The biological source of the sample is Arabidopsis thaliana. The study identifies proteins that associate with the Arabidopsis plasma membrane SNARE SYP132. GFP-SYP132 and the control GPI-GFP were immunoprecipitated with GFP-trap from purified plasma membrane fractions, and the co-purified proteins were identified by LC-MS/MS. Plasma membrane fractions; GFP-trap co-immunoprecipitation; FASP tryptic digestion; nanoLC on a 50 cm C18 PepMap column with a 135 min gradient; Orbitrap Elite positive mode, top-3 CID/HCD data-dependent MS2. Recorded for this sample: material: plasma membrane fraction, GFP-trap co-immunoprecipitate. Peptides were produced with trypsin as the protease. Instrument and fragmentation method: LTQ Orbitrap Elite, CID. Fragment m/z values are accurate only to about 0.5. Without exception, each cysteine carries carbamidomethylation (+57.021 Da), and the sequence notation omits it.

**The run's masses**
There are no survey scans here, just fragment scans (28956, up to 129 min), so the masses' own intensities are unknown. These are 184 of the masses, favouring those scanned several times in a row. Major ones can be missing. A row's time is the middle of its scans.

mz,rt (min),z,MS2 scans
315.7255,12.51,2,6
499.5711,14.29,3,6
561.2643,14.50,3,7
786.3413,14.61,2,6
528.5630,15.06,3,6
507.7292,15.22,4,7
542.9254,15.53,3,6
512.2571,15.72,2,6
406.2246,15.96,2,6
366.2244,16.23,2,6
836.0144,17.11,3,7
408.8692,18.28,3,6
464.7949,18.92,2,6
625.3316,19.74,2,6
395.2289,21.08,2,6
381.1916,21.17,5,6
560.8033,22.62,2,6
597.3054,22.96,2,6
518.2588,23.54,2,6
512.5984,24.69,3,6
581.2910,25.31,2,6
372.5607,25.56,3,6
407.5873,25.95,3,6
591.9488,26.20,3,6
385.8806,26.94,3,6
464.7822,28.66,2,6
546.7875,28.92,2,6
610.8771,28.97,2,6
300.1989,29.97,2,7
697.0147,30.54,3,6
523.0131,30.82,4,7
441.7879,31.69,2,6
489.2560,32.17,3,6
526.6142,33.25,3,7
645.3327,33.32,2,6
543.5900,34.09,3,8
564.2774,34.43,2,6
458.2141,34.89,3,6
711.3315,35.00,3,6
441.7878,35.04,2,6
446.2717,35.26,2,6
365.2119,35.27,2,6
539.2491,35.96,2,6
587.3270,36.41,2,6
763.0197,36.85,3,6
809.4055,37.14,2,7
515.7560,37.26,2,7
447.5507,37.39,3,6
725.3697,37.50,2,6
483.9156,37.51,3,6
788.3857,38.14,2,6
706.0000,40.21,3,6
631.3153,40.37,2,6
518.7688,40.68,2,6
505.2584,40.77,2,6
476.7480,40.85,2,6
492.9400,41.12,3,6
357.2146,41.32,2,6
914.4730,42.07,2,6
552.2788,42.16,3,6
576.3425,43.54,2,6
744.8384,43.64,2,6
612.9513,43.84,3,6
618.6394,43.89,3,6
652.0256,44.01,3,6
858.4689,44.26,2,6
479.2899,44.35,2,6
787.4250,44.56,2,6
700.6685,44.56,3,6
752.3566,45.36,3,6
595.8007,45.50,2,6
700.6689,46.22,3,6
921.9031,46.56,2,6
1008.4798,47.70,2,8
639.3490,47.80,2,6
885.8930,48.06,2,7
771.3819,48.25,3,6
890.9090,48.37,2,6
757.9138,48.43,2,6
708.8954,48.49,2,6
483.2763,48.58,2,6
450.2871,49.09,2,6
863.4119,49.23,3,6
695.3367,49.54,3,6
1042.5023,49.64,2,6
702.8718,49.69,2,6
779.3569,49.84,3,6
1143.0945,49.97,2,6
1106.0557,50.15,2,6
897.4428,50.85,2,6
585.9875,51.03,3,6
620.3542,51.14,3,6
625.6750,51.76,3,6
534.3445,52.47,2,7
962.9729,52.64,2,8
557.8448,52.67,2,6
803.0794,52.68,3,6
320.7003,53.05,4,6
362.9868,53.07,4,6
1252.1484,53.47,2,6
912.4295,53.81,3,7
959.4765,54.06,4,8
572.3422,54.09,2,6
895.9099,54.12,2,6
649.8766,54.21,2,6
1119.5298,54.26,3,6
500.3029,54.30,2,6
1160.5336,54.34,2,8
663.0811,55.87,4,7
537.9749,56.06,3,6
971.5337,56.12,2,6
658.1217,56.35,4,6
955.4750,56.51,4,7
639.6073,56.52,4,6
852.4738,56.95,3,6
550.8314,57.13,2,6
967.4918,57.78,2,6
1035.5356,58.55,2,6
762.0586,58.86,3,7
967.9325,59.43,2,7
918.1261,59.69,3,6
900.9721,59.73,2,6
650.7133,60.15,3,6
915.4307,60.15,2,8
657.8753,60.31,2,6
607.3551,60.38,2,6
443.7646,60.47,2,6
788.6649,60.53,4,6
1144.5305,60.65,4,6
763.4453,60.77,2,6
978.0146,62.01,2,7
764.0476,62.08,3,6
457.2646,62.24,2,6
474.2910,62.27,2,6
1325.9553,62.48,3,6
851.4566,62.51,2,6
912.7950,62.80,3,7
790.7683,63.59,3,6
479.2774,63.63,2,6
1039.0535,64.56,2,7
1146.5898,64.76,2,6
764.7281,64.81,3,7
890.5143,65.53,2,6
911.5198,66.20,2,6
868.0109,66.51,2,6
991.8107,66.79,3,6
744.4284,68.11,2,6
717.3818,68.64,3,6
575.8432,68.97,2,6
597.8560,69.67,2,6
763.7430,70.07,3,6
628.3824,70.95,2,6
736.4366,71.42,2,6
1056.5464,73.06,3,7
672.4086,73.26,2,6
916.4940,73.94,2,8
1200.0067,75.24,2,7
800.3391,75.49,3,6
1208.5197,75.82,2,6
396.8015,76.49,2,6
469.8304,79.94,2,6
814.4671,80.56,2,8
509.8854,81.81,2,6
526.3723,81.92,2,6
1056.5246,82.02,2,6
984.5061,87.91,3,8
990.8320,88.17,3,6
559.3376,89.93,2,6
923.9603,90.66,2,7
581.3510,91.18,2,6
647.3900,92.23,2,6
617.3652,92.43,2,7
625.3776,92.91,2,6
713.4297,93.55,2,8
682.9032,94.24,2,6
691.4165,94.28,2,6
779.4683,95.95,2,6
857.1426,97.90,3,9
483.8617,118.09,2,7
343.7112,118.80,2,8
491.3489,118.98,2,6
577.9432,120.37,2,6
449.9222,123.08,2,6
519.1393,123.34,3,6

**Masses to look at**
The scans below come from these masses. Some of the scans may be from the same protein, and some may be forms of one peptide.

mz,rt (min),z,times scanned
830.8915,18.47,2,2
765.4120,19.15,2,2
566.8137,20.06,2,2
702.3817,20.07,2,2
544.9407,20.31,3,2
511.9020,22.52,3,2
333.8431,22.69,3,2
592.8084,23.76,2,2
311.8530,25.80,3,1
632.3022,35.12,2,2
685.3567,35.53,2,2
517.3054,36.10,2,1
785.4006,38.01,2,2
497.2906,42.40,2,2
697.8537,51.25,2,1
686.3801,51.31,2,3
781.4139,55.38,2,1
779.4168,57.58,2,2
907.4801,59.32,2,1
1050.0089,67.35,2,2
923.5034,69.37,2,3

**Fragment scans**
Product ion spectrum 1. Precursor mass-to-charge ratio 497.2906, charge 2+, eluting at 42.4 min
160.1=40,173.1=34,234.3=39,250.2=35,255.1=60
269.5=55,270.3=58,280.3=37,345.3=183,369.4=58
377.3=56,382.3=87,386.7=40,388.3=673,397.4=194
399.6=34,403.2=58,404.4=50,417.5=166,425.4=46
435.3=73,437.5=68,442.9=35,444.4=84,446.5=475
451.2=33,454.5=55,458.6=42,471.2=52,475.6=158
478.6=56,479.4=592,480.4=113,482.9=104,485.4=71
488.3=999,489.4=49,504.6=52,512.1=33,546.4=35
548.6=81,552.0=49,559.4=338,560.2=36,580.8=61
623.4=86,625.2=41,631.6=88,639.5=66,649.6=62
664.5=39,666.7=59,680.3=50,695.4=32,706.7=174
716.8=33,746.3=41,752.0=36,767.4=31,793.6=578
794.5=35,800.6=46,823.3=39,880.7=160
Suggested sequence: ISSFITAVR - confident
Labelled peaks:
270.3 → b3-H2O
345.3 → y3
397.4 → y7++
417.5 → b4-H2O
435.3 → b4
446.5 → y4
488.3 → precursor-H2O++
548.6 → b5
559.4 → y5
631.6 → b6-H2O
649.6 → b6
706.7 → y6
793.6 → y7
794.5 → y7 isotope
880.7 → y8

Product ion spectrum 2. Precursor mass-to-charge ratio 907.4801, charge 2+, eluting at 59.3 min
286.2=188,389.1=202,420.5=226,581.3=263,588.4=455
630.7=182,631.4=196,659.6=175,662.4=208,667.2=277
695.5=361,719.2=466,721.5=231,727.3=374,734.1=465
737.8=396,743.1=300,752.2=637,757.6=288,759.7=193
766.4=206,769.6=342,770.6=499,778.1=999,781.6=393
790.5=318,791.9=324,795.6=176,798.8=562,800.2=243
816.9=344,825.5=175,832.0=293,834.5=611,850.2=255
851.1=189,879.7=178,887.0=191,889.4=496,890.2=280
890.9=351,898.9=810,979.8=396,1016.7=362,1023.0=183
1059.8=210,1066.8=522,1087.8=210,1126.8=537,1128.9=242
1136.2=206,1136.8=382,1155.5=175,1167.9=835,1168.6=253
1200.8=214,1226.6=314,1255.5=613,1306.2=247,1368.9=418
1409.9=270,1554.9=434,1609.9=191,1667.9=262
Suggested sequence: KQLEDIASQLELGEIQ - confident
Labelled peaks:
389.1 → y3
727.3 → b6
778.1 → b14++
781.6 → b7-NH3
798.8 → b7
898.9 → precursor-H2O++
1016.7 → y9
1087.8 → y10
1126.8 → b10
1200.8 → y11
1368.9 → b12
1554.9 → b14
1667.9 → b15

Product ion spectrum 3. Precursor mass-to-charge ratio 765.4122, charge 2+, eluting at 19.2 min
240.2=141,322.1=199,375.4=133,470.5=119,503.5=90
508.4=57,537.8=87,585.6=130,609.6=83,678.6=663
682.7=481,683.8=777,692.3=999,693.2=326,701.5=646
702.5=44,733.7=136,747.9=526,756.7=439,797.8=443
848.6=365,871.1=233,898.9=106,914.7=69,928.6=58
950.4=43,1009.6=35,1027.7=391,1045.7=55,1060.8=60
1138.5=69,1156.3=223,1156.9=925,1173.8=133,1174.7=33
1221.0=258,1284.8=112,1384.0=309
Suggested sequence: LVTRPDDTEEKVK - confident
Labelled peaks:
470.5 → b4
503.5 → y4
682.7 → b6
733.7 → y6
756.7 → precursor-H2O++
797.8 → b7
848.6 → y7
898.9 → b8
1009.6 → b9-H2O
1027.7 → b9
1060.8 → y9
1156.9 → b10
1284.8 → b11
1384.0 → b12

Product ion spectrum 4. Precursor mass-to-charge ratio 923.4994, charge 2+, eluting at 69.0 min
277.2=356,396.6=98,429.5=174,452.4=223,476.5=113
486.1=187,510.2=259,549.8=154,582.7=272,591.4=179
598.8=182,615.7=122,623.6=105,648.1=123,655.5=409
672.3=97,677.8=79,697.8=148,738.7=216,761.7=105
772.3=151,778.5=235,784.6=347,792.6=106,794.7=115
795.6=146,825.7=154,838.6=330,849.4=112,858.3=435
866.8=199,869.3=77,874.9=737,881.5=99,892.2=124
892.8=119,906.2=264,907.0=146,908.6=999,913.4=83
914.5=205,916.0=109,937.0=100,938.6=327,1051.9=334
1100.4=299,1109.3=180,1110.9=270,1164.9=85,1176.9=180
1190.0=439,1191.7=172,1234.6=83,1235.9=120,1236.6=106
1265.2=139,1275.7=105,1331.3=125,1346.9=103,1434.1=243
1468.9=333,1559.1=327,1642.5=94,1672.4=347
Suggested sequence: NLANPTALLLSGVM[Oxidation]M[Oxidation]LR - confident
Labelled peaks:
396.6 → b4-NH3
582.7 → y4
738.7 → y6
778.5 → b8-NH3
795.6 → b8
825.7 → y7
866.8 → y16++
908.6 → b9
938.6 → y8
1051.9 → y9
1164.9 → y10
1235.9 → y11
1265.2 → b13
1434.1 → y13
1559.1 → b15

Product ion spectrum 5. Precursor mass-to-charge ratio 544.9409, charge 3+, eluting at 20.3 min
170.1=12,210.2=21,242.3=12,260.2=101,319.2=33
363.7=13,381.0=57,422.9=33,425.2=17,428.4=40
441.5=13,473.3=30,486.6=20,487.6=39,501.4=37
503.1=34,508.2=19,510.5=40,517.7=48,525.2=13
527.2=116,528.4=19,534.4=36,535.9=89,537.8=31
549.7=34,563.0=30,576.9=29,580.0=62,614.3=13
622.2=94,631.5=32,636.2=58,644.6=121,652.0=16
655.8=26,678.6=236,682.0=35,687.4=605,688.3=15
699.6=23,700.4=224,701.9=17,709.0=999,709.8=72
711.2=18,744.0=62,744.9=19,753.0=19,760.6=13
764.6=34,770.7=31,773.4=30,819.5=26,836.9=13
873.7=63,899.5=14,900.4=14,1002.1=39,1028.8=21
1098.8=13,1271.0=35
Suggested sequence: SEEERIEQDKEIK - confident
Labelled peaks:
260.2 → y2
428.4 → b7-H2O++
501.4 → b8++
549.7 → b9-H2O++
580.0 → y9++
644.6 → y10++
678.6 → b11-H2O++
687.4 → b11++
709.0 → y11++
744.0 → b12++
773.4 → y12++

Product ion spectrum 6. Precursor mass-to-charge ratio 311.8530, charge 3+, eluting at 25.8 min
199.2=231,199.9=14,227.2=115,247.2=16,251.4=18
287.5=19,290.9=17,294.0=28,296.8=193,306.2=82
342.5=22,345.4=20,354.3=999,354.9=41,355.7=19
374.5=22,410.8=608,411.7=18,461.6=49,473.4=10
Suggested sequence: LIDMSVKK - confident
Labelled peaks:
227.2 → b2
296.8 → y5++
306.2 → precursor-H2O+++
342.5 → b3
345.4 → y6-H2O++
354.3 → y6++
374.5 → y3
410.8 → y7++
461.6 → y4

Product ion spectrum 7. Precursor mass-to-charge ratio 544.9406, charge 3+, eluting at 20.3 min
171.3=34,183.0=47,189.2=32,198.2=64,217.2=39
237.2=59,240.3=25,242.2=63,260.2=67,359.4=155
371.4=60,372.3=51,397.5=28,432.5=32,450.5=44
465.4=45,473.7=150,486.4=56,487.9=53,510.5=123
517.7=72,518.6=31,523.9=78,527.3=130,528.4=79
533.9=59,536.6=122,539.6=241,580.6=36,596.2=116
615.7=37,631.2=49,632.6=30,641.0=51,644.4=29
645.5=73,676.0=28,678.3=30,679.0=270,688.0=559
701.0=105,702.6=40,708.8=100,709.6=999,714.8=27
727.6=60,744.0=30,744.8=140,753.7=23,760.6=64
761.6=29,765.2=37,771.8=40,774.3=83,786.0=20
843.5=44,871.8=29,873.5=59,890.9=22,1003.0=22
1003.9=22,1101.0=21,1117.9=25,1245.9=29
Suggested sequence: SEEERIEQDKEIK - confident
Labelled peaks:
217.2 → b2
371.4 → y3-H2O
517.7 → y4
518.6 → y4 isotope
632.6 → y5
708.8 → y11++
760.6 → y6
761.6 → y6 isotope
873.5 → b7

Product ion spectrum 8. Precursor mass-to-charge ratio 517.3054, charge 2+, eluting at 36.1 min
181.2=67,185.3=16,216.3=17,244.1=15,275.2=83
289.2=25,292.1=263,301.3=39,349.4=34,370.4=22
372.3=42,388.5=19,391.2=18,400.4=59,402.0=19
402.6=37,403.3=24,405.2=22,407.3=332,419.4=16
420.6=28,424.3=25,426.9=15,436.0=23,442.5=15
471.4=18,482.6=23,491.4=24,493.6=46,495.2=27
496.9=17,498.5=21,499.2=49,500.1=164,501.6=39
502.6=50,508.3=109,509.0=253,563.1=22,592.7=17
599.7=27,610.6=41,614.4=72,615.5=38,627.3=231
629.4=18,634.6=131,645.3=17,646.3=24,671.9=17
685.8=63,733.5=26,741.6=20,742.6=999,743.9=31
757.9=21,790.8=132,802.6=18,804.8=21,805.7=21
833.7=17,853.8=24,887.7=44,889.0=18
Suggested sequence: YQGALVIAAK - confident
Labelled peaks:
275.2 → b2-NH3
292.1 → b2
349.4 → b3
402.6 → y4
403.3 → b4-NH3
501.6 → y5
508.3 → precursor-H2O++
685.8 → y7
742.6 → y8
887.7 → b9

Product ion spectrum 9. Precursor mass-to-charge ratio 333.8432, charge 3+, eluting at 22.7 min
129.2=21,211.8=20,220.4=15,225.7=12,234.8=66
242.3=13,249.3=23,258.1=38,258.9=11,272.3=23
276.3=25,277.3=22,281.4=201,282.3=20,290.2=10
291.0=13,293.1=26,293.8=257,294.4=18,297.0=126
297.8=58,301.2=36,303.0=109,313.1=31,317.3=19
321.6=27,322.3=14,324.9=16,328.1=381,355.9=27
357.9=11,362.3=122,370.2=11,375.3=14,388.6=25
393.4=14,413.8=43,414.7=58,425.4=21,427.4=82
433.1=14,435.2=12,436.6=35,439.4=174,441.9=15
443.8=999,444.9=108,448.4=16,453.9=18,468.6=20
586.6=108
Suggested sequence: none found

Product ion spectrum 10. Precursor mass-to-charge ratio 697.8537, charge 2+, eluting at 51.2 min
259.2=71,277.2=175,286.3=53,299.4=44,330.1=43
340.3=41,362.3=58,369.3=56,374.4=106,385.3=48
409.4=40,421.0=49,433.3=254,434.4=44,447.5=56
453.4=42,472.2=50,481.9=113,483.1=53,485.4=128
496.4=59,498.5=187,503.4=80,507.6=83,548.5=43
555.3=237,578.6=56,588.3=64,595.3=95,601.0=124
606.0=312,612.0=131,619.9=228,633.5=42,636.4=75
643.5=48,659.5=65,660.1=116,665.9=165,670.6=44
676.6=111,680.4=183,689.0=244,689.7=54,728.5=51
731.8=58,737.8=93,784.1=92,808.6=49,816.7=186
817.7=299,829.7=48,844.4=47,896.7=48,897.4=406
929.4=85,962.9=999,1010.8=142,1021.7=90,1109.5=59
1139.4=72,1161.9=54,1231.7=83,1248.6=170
Suggested sequence: AIAELCSFENLK - confident
Labelled peaks:
374.4 → y3
385.3 → b4
485.4 → y4-H2O
498.5 → b5
503.4 → y4
606.0 → y10++
633.5 → y5-NH3
689.0 → precursor-H2O++
737.8 → y6
897.4 → y7
1010.8 → y8
1021.7 → b9
1231.7 → b11-NH3
1248.6 → b11

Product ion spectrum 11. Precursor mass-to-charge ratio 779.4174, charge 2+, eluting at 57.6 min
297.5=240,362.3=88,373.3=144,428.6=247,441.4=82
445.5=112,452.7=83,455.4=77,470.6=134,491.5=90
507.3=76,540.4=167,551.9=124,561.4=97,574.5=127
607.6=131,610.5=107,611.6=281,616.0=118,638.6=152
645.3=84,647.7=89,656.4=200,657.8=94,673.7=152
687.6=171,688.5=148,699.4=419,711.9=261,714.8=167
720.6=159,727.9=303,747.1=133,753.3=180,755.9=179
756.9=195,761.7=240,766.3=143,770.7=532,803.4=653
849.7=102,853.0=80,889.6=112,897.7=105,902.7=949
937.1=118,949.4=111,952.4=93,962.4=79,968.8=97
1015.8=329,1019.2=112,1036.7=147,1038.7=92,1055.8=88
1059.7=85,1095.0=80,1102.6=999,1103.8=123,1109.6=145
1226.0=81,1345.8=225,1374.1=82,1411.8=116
Suggested sequence: VLGWSIVDNEAGGLK - confident
Labelled peaks:
445.5 → y5
551.9 → y11++
574.5 → y6
638.6 → b6-H2O
645.3 → y12++
656.4 → b6
673.7 → y13++
770.7 → precursor-H2O++
803.4 → y8
902.7 → y9
1015.8 → y10
1102.6 → y11
1345.8 → y13
1411.8 → b14

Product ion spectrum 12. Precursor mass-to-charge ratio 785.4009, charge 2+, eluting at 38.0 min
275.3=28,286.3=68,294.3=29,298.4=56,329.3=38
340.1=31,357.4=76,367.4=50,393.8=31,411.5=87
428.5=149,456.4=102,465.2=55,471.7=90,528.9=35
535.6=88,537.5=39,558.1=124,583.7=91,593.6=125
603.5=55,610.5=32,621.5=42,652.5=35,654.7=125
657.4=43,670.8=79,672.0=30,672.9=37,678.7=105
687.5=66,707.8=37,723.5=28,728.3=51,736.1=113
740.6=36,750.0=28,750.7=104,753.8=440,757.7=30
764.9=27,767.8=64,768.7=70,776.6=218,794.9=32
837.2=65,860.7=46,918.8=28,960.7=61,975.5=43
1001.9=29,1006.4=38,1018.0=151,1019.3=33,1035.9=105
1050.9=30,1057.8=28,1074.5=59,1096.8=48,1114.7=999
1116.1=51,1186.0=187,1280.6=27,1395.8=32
Suggested sequence: VN[Deamidated]GIAPGPIGGTPGM[Oxidation]SK - fairly confident; else VN[Deamidated]GIAPGPIGGTP[Oxidation]GMSK - doubtful
The site of the modification is ambiguous.
Labelled peaks, assuming the first:
357.4 → a4
367.4 → b4-H2O
428.5 → a5
456.4 → b5
535.6 → y5 or b6-H2O
558.1 → y12++
593.6 → b7-NH3 or y13++
610.5 → b7
678.7 → y15++
707.8 → b8
736.1 → y16++
750.7 → y8
776.6 → precursor-H2O++
860.7 → b10-NH3
960.7 → y10
1018.0 → y11 or b12-H2O
1035.9 → b12
1096.8 → y12-H2O
1114.7 → y12
1186.0 → y13

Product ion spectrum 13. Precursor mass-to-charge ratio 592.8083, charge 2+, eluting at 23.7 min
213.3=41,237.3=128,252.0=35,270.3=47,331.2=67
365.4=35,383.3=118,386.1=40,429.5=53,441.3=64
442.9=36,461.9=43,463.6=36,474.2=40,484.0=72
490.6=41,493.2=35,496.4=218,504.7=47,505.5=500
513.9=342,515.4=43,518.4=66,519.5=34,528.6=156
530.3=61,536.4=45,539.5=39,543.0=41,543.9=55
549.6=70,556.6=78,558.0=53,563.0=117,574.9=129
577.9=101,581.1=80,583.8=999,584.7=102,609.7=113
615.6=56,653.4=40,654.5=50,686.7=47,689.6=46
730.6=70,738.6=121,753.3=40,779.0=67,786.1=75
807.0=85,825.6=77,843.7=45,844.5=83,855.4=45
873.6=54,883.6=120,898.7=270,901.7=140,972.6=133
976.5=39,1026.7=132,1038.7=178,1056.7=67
Suggested sequence: GTQCELIVHK - confident
Labelled peaks:
270.3 → b3-NH3
365.4 → y3-H2O
383.3 → y3
496.4 → y4
513.9 → y8++
583.8 → precursor-H2O++
609.7 → y5
689.6 → b6
738.6 → y6
883.6 → b8-H2O
898.7 → y7
901.7 → b8
1026.7 → y8
1038.7 → b9

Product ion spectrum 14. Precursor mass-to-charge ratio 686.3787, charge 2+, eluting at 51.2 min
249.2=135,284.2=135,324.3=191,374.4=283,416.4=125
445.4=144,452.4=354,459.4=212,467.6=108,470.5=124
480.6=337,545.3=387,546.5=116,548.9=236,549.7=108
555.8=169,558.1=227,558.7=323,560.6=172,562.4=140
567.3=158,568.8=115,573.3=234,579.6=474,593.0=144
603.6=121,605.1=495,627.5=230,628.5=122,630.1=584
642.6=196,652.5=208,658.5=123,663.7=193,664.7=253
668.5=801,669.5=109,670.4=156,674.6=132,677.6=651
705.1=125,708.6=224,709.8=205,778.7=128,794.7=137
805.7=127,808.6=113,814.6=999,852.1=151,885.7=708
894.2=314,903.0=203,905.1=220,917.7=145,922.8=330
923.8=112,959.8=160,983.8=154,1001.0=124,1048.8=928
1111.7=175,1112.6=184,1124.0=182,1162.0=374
Suggested sequence: LPIYAPNVDELK - confident
Labelled peaks:
324.3 → b3
558.7 → b5
603.6 → y5
630.1 → y11++
677.6 → precursor-H2O++
814.6 → y7
885.7 → y8
983.8 → b9
1048.8 → y9
1162.0 → y10

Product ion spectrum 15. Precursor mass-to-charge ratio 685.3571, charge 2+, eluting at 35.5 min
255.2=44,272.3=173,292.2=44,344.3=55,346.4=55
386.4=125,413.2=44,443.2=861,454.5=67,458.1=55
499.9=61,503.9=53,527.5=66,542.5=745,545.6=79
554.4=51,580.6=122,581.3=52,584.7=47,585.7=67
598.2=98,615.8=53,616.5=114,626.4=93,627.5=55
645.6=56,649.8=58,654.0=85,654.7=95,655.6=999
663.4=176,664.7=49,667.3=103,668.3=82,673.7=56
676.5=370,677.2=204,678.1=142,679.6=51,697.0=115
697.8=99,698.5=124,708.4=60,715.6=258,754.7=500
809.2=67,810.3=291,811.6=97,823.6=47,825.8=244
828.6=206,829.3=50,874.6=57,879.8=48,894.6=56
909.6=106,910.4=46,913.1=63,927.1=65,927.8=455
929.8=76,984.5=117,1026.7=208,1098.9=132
Suggested sequence: EDVNSAVIVGNPR - confident
Labelled peaks:
272.3 → y2
344.3 → b3
386.4 → y3
527.5 → b5-H2O
542.5 → y5
616.5 → b6
655.6 → y6
676.5 → precursor-H2O++
698.5 → b7-NH3
715.6 → b7
754.7 → y7
811.6 → b8-NH3
825.8 → y8
828.6 → b8
894.6 → y9-H2O
909.6 → b9-H2O
910.4 → b9-H2O isotope
927.8 → b9
1026.7 → y10
1098.9 → b11

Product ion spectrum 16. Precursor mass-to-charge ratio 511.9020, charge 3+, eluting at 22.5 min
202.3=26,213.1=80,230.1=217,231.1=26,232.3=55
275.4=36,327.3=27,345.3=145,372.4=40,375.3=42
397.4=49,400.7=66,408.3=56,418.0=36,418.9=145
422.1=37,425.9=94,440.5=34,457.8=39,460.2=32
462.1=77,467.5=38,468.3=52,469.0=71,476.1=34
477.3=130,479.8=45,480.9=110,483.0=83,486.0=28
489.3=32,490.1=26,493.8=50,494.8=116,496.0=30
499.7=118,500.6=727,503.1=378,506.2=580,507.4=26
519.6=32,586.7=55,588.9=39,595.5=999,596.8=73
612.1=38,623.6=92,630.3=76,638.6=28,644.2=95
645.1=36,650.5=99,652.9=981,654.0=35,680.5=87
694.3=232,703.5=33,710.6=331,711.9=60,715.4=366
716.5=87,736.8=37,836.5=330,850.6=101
Suggested sequence: NDDPQTASRPW[Trp->Kynurenin]DK - leaning
Labelled peaks:
213.1 → b2-NH3
230.1 → b2
345.3 → b3
483.0 → y8++
506.2 → precursor-H2O+++
595.5 → y10++
652.9 → y11++
694.3 → b12++
710.6 → y12++

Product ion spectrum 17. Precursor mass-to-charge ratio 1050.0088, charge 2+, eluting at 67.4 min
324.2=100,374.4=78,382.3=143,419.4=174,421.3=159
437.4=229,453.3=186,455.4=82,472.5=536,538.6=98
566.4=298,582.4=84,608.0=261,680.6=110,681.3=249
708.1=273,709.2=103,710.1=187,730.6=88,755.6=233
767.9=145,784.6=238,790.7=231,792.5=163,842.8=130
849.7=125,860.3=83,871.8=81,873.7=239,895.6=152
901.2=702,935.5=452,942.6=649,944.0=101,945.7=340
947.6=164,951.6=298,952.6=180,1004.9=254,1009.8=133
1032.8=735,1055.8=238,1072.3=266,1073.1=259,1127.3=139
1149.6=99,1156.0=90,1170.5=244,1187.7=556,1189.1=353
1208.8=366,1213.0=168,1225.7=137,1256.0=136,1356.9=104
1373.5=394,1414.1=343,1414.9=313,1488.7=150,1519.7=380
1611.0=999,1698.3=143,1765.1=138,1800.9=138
Suggested sequence: SESVSPVLLDQAFDLYCR - fairly confident
Labelled peaks:
472.5 → b5-H2O
873.7 → y6
1009.8 → b10-H2O
1156.0 → b11
1187.7 → y9
1208.8 → b12-H2O
1356.9 → b13-NH3
1414.1 → y11
1414.9 → y11 isotope
1488.7 → b14
1765.1 → b16

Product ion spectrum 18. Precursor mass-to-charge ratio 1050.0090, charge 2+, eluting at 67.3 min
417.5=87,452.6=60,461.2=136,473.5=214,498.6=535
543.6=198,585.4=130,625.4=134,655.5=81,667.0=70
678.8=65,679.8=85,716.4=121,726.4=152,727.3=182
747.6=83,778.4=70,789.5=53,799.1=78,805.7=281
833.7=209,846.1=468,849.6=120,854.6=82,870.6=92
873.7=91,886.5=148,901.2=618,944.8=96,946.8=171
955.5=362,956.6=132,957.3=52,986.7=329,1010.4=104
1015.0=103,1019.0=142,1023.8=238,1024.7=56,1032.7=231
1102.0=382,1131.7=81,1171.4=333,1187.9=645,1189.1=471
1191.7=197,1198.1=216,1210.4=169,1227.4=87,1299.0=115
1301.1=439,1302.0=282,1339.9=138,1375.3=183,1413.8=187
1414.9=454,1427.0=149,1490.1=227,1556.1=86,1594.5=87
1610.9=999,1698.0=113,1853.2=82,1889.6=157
The same precursor as scan 17 and at about the same time. Recurring here: scan 17's y6, y9 and y11.
Suggested sequence: SESVSPVLLDQAFDLYCR - fairly confident
Labelled peaks:
498.6 → y3
805.7 → y13++
873.7 → y6
944.8 → y7
1187.9 → y9
1189.1 → y9 isotope
1301.1 → y10
1302.0 → y10 isotope
1413.8 → y11

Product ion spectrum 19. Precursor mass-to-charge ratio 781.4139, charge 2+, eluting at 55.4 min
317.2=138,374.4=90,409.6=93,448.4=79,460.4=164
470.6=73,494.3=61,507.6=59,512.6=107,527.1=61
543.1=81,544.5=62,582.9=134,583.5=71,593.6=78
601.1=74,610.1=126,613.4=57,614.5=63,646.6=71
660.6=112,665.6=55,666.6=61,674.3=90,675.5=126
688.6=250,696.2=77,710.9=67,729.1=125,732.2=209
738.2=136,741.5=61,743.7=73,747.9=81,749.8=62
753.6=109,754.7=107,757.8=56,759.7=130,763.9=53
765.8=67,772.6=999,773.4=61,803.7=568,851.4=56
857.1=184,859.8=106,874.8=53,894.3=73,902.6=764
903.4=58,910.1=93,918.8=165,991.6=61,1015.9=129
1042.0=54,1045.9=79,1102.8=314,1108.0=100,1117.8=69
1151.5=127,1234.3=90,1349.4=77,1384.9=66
Compared with scan 11, the neutral mass is about 3.99 Da heavier. Shared peaks include that scan's y8, y9, y10 and y11. Shifted by that mass, divided by the ion's charge: scan 11's b6 to 660.6, y13++ to 675.5.
Suggested sequence: VLGW[Trp->Kynurenin]SIVDNEAGGLK - fairly confident
Labelled peaks:
317.2 → y3
374.4 → y4
460.4 → b4
543.1 → y11-H2O++
660.6 → b6
675.5 → y13++
688.6 → y7
732.2 → y14++
741.5 → b7-H2O
759.7 → b7
772.6 → precursor-H2O++
803.7 → y8
874.8 → b8
902.6 → y9
1015.9 → y10
1102.8 → y11
1117.8 → b10

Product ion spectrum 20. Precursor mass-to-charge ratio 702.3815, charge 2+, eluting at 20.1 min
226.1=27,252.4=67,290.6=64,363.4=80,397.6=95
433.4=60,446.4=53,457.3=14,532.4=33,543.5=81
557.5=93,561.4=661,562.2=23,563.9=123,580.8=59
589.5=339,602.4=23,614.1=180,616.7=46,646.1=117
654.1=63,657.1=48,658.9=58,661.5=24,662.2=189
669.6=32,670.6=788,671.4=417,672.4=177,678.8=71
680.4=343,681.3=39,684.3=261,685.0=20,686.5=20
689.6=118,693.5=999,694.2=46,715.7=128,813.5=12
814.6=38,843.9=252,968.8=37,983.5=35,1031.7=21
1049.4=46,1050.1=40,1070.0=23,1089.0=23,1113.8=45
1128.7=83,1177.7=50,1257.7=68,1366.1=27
Suggested sequence: ILQM[Oxidation]NVKPETSK - confident
Labelled peaks:
446.4 → y4-H2O
543.5 → y5-H2O
561.4 → y5
562.2 → y5 isotope
589.5 → y10++
616.7 → b5
646.1 → y11++
689.6 → y6
693.5 → precursor-H2O++
715.7 → b6
843.9 → b7
1031.7 → y9-H2O
1070.0 → b9
1177.7 → y10
1257.7 → b11

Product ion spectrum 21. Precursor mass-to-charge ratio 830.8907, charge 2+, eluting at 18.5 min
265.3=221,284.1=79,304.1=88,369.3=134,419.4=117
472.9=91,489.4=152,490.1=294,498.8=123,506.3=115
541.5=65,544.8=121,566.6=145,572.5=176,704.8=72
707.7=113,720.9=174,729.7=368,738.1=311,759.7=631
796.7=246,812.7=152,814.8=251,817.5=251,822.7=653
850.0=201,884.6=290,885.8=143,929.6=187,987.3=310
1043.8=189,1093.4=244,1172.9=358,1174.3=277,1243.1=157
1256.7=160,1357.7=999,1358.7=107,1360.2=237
Suggested sequence: SVSNTENVAPKDDER - confident
Labelled peaks:
419.4 → y3
489.4 → b5
738.1 → y13++
759.7 → y6
812.7 → y7-H2O
814.8 → b8-NH3
884.6 → b9-H2O
885.8 → b9-H2O isotope
929.6 → y8
1043.8 → y9
1172.9 → y10
1243.1 → b12
1357.7 → b13
1358.7 → b13 isotope

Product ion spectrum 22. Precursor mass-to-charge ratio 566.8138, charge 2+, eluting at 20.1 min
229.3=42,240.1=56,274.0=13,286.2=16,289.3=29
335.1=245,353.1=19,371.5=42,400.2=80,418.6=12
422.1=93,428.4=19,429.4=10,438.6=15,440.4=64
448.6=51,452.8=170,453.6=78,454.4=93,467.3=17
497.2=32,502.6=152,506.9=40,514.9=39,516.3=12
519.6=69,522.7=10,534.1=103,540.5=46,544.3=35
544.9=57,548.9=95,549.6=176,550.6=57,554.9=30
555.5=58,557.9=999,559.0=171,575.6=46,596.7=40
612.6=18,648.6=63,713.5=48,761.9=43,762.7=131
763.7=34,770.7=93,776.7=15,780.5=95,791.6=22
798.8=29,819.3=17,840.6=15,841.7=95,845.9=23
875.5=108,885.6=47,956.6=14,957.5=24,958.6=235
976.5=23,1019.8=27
Suggested sequence: EKINEAISTK - confident
Labelled peaks:
371.5 → b3
448.6 → y4
502.6 → y9++ or y5-NH3
519.6 → y5
557.9 → precursor-H2O++
648.6 → y6
762.7 → y7
763.7 → y7 isotope
770.7 → a7
780.5 → b7-H2O
798.8 → b7
875.5 → y8
885.6 → b8

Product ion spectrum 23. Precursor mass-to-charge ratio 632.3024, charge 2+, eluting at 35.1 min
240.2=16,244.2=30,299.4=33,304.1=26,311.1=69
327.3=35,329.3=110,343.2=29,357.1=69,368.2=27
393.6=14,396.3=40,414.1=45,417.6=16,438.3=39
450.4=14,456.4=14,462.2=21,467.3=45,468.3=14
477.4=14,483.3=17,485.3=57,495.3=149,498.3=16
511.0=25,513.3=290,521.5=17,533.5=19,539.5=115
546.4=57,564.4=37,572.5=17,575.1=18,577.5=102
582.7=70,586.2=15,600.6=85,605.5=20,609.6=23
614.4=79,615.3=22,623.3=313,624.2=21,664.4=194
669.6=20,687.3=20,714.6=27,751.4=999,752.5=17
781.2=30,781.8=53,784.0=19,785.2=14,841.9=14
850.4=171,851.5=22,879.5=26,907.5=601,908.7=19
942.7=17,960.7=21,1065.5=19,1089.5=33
Suggested sequence: ADGLGVSSCIER - confident
Labelled peaks:
244.2 → b3
304.1 → y2
329.3 → a4
357.1 → b4
396.3 → b5-H2O
414.1 → b5
485.3 → a6
495.3 → b6-H2O
511.0 → y9++
513.3 → b6
539.5 → y10++
623.3 → precursor-H2O++
664.4 → y5
687.3 → b8
751.4 → y6
752.5 → y6 isotope
850.4 → y7
851.5 → y7 isotope
907.5 → y8
1089.5 → b11

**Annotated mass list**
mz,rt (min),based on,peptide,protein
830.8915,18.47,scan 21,SVSNTENVAPKDDER,PAI1 (or a close relative)
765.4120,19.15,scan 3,LVTRPDDTEEKVK,At5g35170
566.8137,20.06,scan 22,EKINEAISTK,FAMT
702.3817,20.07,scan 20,ILQM[Oxidation]NVKPETSK,At1g72550
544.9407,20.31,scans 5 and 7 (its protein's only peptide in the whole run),SEEERIEQDKEIK,UCH3 (rests on one peptide)
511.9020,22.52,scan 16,NDDPQTASRPW[Trp->Kynurenin]DK (uncertain),"KAS1, if the peptide is right"
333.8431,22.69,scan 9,unknown,-
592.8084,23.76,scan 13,GTQCELIVHK,At5g35170
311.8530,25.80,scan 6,LIDMSVKK,ATPD
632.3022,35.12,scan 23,ADGLGVSSCIER,KAS1
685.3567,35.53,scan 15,EDVNSAVIVGNPR,At1g72550
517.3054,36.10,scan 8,YQGALVIAAK,FAMT
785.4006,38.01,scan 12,VN[Deamidated]GIAPGPIGGTPGM[Oxidation]SK (site uncertain),At3g12800
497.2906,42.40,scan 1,ISSFITAVR,PAI1 (or a close relative)
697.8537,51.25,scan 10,AIAELCSFENLK,SOT15
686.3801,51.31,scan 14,LPIYAPNVDELK,FAMT
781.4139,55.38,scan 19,VLGW[Trp->Kynurenin]SIVDNEAGGLK,ATP1
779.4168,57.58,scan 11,VLGWSIVDNEAGGLK,ATP1
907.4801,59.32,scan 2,KQLEDIASQLELGEIQ,ATPD
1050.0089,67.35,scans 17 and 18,SESVSPVLLDQAFDLYCR,SOT15
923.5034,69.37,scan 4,NLANPTALLLSGVM[Oxidation]M[Oxidation]LR,IDH5 (or a close relative)

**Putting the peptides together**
- Scans 1 and 21: 2 peptides of N-(5'-phosphoribosyl)anthranilate isomerase 1, chloroplastic (PAI1, Q42440). These scans cover residues 47-61 and 263-271 of its 275 residues. Each could also come from a close relative.
- Scans 2 and 6: 2 peptides of ATP synthase subunit delta, chloroplastic (ATPD, Q9SSS9). These scans cover residues 209-231 of its 234 residues.
- Scans 3 and 13: 2 peptides of Adenylate kinase 5, chloroplastic (At5g35170, Q8VYL1). These scans cover residues 93-102 and 229-241 of its 588 residues.
- Scans 8, 14 and 22: 3 peptides of Farnesoic acid carboxyl-O-methyltransferase (FAMT, Q9FYC4). These scans cover residues 22-41 and 251-262 of its 348 residues.
- Scans 10, 17 and 18: 2 peptides of Cytosolic sulfotransferase 15 (SOT15, Q8L5A7). These scans cover residues 208-225 and 290-301 of its 359 residues.
- Scans 15 and 20: 2 peptides of Phenylalanine--tRNA ligase beta subunit, cytoplasmic (At1g72550, Q9SGE9). These scans cover residues 106-117 and 431-443 of its 598 residues.